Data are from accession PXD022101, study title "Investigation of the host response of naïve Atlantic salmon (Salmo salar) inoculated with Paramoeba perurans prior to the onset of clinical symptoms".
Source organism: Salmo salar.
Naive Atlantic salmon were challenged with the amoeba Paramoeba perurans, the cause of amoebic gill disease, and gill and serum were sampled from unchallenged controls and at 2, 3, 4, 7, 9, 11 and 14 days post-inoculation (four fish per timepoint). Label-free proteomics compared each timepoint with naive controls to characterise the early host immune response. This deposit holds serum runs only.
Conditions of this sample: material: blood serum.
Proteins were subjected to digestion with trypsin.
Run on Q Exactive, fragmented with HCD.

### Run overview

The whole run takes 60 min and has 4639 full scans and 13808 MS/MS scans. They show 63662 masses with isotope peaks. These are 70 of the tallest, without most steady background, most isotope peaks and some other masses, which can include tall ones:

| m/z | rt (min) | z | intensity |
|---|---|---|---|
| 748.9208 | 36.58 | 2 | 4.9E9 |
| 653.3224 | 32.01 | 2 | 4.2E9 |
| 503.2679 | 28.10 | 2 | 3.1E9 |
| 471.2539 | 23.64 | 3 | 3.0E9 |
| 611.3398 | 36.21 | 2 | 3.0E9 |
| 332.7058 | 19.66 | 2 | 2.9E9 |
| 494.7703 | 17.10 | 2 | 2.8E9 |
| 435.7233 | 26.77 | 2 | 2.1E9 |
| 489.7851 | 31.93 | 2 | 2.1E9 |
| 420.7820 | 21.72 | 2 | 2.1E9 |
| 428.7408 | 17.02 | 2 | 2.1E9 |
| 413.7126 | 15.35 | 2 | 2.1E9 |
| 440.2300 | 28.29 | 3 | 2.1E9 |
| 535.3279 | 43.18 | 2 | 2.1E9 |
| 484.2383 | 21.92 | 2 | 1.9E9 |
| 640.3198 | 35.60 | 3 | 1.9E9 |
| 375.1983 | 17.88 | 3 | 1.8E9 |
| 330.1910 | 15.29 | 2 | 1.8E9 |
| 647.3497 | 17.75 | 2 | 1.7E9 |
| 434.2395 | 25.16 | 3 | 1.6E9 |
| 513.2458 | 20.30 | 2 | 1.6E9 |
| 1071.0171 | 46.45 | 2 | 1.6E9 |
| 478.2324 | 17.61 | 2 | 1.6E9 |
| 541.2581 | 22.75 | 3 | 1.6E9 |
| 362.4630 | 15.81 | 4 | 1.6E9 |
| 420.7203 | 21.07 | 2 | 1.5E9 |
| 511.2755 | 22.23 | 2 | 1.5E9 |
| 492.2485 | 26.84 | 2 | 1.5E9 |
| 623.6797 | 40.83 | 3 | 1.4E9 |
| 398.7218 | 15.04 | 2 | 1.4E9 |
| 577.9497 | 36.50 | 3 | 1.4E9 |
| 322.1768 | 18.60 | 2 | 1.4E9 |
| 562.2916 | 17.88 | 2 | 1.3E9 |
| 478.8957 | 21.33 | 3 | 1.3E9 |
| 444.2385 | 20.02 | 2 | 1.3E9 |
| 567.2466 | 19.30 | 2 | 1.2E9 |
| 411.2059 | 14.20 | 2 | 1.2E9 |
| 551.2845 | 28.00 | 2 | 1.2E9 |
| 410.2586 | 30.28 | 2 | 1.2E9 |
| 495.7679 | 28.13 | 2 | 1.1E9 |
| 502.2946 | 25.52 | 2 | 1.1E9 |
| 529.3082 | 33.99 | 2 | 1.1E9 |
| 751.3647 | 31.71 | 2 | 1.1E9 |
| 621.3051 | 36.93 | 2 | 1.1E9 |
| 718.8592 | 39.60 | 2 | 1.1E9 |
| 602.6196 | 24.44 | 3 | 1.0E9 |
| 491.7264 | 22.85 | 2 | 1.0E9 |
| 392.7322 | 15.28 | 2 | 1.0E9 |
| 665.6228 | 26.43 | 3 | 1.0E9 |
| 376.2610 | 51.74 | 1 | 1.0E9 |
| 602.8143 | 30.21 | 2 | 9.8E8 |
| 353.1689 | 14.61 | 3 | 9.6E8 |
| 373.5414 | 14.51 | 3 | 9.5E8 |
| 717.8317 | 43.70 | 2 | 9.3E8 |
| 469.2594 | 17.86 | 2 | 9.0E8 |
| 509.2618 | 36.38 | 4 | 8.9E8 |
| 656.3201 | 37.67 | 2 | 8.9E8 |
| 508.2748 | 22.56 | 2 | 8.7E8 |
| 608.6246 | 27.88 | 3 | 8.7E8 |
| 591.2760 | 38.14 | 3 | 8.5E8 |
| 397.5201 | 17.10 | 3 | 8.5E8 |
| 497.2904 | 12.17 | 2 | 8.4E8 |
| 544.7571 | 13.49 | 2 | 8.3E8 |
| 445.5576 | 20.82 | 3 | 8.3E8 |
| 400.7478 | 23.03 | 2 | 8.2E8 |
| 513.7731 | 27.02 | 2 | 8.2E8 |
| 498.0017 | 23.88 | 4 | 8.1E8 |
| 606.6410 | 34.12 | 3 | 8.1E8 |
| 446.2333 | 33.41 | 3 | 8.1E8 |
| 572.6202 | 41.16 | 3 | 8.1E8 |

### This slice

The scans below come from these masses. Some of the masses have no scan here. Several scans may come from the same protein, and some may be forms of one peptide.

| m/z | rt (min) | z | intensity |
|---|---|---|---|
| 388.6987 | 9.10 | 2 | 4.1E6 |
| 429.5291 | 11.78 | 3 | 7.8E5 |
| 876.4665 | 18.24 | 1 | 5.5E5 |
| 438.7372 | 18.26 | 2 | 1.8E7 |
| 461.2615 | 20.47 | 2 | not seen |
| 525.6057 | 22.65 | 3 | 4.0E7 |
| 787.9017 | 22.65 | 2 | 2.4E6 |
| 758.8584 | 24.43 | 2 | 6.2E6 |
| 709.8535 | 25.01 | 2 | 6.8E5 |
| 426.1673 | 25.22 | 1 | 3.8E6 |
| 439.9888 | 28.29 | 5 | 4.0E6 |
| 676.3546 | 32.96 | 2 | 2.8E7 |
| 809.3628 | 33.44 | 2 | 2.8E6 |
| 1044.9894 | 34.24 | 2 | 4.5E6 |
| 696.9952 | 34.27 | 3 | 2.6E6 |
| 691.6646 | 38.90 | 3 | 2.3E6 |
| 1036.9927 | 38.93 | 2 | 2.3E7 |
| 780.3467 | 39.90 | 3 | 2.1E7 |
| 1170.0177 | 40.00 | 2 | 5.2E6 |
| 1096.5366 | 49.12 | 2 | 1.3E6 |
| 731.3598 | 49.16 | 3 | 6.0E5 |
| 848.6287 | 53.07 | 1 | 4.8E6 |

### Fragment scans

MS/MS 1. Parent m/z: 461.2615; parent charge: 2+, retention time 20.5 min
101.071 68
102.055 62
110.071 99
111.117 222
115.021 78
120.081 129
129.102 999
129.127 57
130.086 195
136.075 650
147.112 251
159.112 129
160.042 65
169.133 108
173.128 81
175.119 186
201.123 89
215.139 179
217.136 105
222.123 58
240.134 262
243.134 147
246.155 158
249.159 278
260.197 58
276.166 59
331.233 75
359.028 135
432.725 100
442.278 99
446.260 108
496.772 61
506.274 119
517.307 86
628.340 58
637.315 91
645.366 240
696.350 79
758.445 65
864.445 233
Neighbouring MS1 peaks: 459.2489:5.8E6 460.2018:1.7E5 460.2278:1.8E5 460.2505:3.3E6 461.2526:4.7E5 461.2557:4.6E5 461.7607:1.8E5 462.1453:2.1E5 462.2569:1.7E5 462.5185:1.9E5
Proposed peptides:
  YLQQITR: 0.90
  TLLM[Oxidation]DALK as its M+1 isotope: 0.05
Another sequence also explains some of the peaks.
Assigned peaks for the leading candidate: y1 175.119, y2 276.166, y4 517.307, y5 645.366, y6 758.445, b5-H2O 628.340, a2 249.159, imm Q 101.071, imm Y 136.075

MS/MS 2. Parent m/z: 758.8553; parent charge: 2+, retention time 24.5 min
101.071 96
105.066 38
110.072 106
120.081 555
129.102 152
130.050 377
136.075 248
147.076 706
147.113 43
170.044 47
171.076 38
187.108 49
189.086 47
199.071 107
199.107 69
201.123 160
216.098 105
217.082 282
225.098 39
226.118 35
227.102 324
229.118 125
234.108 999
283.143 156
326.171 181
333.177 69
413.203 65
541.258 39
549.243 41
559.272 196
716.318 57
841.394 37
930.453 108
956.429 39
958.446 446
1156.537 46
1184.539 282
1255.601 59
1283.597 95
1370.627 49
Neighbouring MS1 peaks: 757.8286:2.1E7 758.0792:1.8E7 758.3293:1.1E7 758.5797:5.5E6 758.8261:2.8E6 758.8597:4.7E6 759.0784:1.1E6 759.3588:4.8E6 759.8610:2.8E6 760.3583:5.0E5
Proposed peptides:
  VEDTDRLEPEVSQ: 0.99
Assigned peaks: y1 147.076, y2 234.108, y3 333.177, y5 559.272, b2 229.118, b6 716.318, b8 958.446, b10 1184.539, b11 1283.597, b12 1370.627, y1-NH3 130.050, y2-H2O 216.098, y2-NH3 217.082, y5-H2O 541.258, y10-NH3 1156.537, a2 201.123, a8 930.453, internal VS 187.108, internal EP-CO 199.107, internal EP 227.102, internal PEV 326.171, internal PEVS 413.203, imm Q 101.071

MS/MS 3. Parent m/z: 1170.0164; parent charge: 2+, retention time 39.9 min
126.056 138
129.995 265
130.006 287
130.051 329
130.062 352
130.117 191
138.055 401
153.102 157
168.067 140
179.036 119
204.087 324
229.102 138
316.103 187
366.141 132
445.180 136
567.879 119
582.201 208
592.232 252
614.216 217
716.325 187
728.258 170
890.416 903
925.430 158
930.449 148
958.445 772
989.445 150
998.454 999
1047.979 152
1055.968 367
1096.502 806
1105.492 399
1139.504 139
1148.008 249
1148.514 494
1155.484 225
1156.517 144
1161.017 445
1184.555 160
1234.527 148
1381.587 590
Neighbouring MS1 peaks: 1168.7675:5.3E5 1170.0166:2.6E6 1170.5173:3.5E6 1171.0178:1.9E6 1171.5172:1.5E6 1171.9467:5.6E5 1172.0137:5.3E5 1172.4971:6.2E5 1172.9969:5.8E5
Proposed peptides:
  VEDTDRLEPEVSQLNPMTDE with a sodium ion in place of a proton (+21.982 Da) (unlocalised): 0.40
Assigned peaks: y5 614.216, y6 728.258, y10 1155.484, y12 1381.587, y15^2 890.416, y17^2 998.454, y18^2 1055.968, b6 716.325, b8 958.445, b10 1184.555, b19^2 1096.502, y1-H2O 130.051, y17-H2O^2 989.445, precursor-H2O^2 1161.017, internal PM 229.102

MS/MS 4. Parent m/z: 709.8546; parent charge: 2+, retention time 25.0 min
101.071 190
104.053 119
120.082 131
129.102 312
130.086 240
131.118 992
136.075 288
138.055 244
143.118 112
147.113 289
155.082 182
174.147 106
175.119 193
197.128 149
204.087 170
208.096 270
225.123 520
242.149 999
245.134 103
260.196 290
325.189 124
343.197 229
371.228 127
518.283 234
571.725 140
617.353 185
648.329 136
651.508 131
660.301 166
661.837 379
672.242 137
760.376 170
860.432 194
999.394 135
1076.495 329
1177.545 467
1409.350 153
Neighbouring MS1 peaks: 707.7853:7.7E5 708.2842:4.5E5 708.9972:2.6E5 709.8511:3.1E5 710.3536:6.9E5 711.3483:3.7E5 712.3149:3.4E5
Proposed peptides:
  LQTSENEVEELK: 0.99
Assigned peaks: y1 147.113, y2 260.196, y4 518.283, y5 617.353, y7 860.432, y9 1076.495, y10 1177.545, b2 242.149, b3 343.197, y1-H2O 129.102, y1-NH3 130.086, y3-H2O 371.228, b2-NH3 225.123, b3-H2O 325.189, imm Q 101.071

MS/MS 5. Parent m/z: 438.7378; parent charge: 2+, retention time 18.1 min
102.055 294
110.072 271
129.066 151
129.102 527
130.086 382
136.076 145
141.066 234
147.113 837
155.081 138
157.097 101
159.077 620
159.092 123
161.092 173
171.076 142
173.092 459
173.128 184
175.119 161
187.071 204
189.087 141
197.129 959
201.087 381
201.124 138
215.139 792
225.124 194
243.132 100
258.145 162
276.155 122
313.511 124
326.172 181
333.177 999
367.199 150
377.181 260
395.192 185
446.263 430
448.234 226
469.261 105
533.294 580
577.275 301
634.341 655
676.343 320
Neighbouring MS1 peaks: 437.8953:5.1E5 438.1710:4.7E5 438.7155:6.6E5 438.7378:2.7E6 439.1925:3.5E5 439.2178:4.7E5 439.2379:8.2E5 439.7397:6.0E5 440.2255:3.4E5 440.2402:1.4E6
Proposed peptides:
  ELTSIGEK: 0.99
Assigned peaks: y1 147.113, y2 276.155, y3 333.177, y4 446.263, y5 533.294, y6 634.341, b2 243.132, y1-H2O 129.102, y1-NH3 130.086, y2-H2O 258.145, b2-H2O 225.124, b3-H2O 326.172, a1 102.055, a2 215.139, internal GE-CO 159.077, internal TS-CO 161.092, internal TS-H2O 171.076, internal SI-CO 173.128, internal GE 187.071, internal TS 189.087, internal SI 201.124

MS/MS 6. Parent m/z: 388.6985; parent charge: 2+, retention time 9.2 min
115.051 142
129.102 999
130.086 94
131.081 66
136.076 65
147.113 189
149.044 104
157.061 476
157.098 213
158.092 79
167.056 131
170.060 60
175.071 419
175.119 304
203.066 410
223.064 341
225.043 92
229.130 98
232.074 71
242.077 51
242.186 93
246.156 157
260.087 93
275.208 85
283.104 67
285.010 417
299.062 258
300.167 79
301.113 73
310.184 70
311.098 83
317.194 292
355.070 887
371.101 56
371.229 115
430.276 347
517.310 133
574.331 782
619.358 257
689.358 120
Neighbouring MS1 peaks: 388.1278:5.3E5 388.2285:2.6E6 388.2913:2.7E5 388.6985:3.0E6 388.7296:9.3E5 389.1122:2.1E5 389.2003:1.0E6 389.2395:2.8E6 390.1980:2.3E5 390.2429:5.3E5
Proposed peptides:
  SDGSLAAR: 0.99
Assigned peaks: y1 175.119, y2 246.156, y3 317.194, y4 430.276, y5 517.310, y6 574.331, y7 689.358, b2 203.066, b3 260.087, y1-NH3 158.092, y2-NH3 229.130, y3-NH3 300.167, b3-H2O 242.077, a2 175.071

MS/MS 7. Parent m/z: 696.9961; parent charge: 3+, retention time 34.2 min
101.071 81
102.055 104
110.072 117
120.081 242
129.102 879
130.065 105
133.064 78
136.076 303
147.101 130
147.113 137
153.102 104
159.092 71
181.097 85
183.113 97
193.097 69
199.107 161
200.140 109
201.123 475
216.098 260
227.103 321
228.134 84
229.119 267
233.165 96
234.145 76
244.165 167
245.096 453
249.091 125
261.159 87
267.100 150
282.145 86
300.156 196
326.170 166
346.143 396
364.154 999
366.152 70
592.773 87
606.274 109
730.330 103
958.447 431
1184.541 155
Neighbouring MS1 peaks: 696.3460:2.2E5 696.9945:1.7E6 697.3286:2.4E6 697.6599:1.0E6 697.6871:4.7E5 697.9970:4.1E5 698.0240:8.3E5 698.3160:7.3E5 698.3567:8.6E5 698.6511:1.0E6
Compared with scan 2, this peptide measures about 572.27 Da heavier. Shared peaks include scan 2's b2, b8 and b10.
Proposed peptides:
  VEDTDRLEPEVSQLNPM[Oxidation]T: 0.90
Assigned peaks: y2 267.100, y3 364.154, b2 229.119, b8 958.447, b10 1184.541, b10^2 592.773, y1-H2O 102.055, y2-H2O 249.091, y3-CH4SO 300.156, y3-H2O 346.143, a2 201.123, internal PEV 326.170, imm Q 101.071

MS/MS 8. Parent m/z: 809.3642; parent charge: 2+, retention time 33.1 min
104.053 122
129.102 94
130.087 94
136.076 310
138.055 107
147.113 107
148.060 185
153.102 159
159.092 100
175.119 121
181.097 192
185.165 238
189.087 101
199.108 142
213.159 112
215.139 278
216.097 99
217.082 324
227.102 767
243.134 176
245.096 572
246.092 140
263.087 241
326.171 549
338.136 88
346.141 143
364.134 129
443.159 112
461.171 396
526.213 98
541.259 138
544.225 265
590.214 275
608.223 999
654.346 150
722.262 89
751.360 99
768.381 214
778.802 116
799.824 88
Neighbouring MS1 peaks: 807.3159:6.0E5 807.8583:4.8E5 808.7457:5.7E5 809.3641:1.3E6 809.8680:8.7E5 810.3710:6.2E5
Proposed peptides:
  LEPEVSQLNPM[Oxidation]TDE: 0.90
Assigned peaks: y1 148.060, y2 263.087, y3 364.134, y5 608.223, y6 722.262, b2 243.134, y5-CH4SO 544.225, y5-H2O 590.214, a2 215.139, internal PEV 326.171, internal PM[Oxidation]T 346.141, internal PM[Oxidation]TD 461.171, internal PEVSQ 541.259, internal PEVSQL 654.346, imm M 104.053

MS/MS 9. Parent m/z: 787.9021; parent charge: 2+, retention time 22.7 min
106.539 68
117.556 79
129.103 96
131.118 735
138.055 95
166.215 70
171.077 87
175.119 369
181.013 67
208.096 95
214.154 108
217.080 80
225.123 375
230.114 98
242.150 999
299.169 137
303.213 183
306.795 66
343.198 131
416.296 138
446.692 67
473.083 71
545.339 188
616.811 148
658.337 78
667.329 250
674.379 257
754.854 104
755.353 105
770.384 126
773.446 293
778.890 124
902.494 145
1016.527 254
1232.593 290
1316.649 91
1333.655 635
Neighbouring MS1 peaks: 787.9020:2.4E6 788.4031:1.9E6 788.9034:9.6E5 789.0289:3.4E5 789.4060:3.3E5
Relative to scan 4, this peptide measures about 156.10 Da heavier. Recurring here: that scan's b2 and b3. Moved by the same mass: scan 4's y1 to 303.213 (y2 here), y2 to 416.296 (y3 here), y4 to 674.379 (y5 here), y5 to 773.446 (y6 here), y7 to 1016.527 (y8 here).
Proposed peptides:
  LQTSENEVEELKR: 0.99
Assigned peaks: y1 175.119, y2 303.213, y3 416.296, y4 545.339, y5 674.379, y6 773.446, y7 902.494, y8 1016.527, y10 1232.593, y10^2 616.811, y11 1333.655, y11^2 667.329, b2 242.150, b3 343.198, y11-NH3 1316.649, y11-H2O^2 658.337, b2-NH3 225.123, a2 214.154, precursor-H2O^2 778.890, internal SE 217.080, internal QT 230.114

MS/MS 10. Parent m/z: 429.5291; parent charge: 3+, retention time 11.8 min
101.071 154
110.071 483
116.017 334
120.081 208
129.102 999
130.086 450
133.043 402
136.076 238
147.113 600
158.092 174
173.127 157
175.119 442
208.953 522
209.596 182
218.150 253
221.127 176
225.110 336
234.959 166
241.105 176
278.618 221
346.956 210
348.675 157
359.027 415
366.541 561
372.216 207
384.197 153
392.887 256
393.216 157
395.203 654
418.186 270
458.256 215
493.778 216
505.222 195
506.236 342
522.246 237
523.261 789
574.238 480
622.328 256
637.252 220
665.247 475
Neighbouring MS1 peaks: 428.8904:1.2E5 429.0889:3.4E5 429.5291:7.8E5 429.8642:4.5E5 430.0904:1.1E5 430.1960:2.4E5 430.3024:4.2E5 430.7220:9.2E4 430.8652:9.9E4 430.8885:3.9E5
Proposed peptides:
  RTC[Carbamidomethyl]SC[Carbamidomethyl]VQGYR: 0.99
Assigned peaks: y1 175.119, y3 395.203, y4 523.261, y5 622.328, b3 418.186, b3^2 209.596, b4 505.222, b5 665.247, y1-NH3 158.092, y4-NH3 506.236, a5 637.252, imm Q 101.071, imm C(cam) 133.043, imm Y 136.076

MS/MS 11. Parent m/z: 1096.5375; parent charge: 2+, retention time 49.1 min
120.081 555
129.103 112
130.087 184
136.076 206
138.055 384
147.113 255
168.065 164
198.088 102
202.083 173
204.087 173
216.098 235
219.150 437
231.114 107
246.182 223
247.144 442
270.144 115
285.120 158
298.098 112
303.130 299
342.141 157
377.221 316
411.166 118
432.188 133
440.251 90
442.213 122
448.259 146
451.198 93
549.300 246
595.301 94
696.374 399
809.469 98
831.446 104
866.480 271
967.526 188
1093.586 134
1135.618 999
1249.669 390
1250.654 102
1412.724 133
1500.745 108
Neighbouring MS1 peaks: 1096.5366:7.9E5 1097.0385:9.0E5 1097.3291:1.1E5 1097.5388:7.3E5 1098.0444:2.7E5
Proposed peptides:
  VFSNTGSSYNPATGIFTAMVK: 0.99
Assigned peaks: y1 147.113, y2 246.182, y3 377.221, y4 448.259, y6 696.374, y8 866.480, y9 967.526, y11 1135.618, y12 1249.669, y13 1412.724, b2 247.144, y1-H2O 129.103, y1-NH3 130.087, a2 219.150, internal NT-H2O 198.088, internal SN 202.083, internal NT 216.098, internal PAT 270.144, internal SNT-H2O 285.120, internal SNT 303.130, internal PATGI 440.251, internal FTAM 451.198, imm F 120.081, imm Y 136.076

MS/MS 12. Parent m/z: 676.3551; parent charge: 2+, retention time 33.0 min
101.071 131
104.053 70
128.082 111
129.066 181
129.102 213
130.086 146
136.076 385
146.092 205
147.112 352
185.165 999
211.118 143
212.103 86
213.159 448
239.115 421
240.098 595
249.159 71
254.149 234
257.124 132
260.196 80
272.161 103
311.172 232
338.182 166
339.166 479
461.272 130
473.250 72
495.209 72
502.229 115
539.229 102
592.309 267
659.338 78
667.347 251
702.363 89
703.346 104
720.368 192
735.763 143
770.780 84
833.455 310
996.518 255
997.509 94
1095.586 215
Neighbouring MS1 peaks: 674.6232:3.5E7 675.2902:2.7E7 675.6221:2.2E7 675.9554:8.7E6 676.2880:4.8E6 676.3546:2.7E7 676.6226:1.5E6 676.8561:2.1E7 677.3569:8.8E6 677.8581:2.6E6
Proposed peptides: unassigned

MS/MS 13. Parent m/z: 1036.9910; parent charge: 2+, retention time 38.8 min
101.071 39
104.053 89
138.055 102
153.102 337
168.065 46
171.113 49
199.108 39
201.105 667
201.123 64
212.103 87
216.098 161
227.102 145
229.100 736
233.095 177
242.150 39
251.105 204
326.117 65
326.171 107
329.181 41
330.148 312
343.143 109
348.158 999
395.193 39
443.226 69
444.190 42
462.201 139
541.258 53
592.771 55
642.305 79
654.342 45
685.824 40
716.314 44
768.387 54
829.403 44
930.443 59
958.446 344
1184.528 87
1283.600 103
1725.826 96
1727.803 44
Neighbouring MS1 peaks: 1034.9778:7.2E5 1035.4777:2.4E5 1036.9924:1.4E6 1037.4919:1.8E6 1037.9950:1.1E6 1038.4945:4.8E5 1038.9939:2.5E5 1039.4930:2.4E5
Compared with scan 7, this peptide measures about 16.00 Da lighter. Recurring here: scan 7's b8 and b10^2. Shifted by that mass: that scan's y2 to 251.105, y3 to 348.158.
Proposed peptides:
  VEDTDRLEPEVSQLNPMT: 0.99
Assigned peaks: y2 251.105, y3 348.158, y4 462.201, b6 716.314, b7 829.403, b8 958.446, b10^2 592.771, b11 1283.600, b11^2 642.305, b12^2 685.824, b15 1725.826, y2-H2O 233.095, y3-H2O 330.148, y4-H2O 444.190, a2 201.123, internal EP-CO 199.108, internal PM-CO 201.105, internal NP 212.103, internal SQ 216.098, internal EP 227.102, internal PM 229.100, internal QL 242.150, internal PEV 326.171, internal SQL 329.181, internal NPM 343.143, internal SQLN 443.226, internal PEVSQ 541.258, internal PEVSQL 654.342, imm Q 101.071, imm M 104.053

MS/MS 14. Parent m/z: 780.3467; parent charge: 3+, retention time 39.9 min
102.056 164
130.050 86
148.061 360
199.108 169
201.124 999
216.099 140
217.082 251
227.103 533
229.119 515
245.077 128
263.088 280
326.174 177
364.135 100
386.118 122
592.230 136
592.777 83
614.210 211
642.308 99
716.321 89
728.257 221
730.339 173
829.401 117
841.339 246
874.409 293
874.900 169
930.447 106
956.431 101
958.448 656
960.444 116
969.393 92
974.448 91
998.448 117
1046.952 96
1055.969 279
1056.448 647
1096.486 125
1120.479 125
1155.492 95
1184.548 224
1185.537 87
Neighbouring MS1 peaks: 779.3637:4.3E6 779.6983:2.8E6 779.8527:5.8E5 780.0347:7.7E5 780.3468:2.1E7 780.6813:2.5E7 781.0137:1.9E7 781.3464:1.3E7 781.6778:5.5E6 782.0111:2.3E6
Proposed peptides: not identified

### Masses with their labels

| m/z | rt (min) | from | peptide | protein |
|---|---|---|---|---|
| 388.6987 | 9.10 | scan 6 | SDGSLAAR | Biotinidase (A0A1S3M651) |
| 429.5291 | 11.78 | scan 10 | RTC[Carbamidomethyl]SC[Carbamidomethyl]VQGYR | proc |
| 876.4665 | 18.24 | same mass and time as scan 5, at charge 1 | ELTSIGEK | Complement C1q-like protein 2 isoform X1 (A0A1S3R8C1) |
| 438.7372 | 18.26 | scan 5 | ELTSIGEK | Complement C1q-like protein 2 isoform X1 (A0A1S3R8C1) |
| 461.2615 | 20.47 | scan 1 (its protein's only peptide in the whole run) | YLQQITR | Ladderlectin (A0A1S3REA7) (rests on one peptide) |
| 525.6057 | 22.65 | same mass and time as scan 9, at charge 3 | LQTSENEVEELKR | Complement C1q-like protein 2 isoform X1 (A0A1S3R8C1) |
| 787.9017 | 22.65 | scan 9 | LQTSENEVEELKR | Complement C1q-like protein 2 isoform X1 (A0A1S3R8C1) |
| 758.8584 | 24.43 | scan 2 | VEDTDRLEPEVSQ | Lectin (A0A1S3QVR5) |
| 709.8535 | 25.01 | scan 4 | LQTSENEVEELK | Complement C1q-like protein 2 isoform X1 (A0A1S3R8C1) |
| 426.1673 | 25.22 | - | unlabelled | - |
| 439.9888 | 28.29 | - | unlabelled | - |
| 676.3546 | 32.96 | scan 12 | unlabelled | - |
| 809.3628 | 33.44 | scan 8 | LEPEVSQLNPM[Oxidation]TDE | Lectin (A0A1S3QVR5) |
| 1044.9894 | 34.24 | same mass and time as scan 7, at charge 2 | VEDTDRLEPEVSQLNPM[Oxidation]T | Lectin (A0A1S3QVR5) |
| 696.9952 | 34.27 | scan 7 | VEDTDRLEPEVSQLNPM[Oxidation]T | Lectin (A0A1S3QVR5) |
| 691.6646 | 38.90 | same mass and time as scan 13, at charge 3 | VEDTDRLEPEVSQLNPMT | Lectin (A0A1S3QVR5) |
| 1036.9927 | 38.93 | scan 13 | VEDTDRLEPEVSQLNPMT | Lectin (A0A1S3QVR5) |
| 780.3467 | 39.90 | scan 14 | unlabelled | - |
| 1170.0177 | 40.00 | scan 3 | VEDTDRLEPEVSQLNPMTDE plus a sodium ion in place of a proton (+21.982 Da), site not determined (only a guess) | Lectin (A0A1S3QVR5), if the peptide is right |
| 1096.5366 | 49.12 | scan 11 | VFSNTGSSYNPATGIFTAMVK | Complement C1q-like protein 2 isoform X1 (A0A1S3R8C1) |
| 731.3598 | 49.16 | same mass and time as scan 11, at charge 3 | VFSNTGSSYNPATGIFTAMVK | Complement C1q-like protein 2 isoform X1 (A0A1S3R8C1) |
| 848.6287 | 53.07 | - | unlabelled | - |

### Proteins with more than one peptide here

- Scans 2, 7, 8 and 13: 3 peptides of Lectin (LOC106597314, A0A1S3QVR5). These scans cover residues 182-201 of its 201 residues. Scan 3 may belong here too.
- Scans 4, 5, 9 and 11: 4 peptides of Complement C1q-like protein 2 isoform X1 (LOC106601034, A0A1S3R8C1). These scans cover residues 52-59, 81-93 and 131-151 of its 238 residues.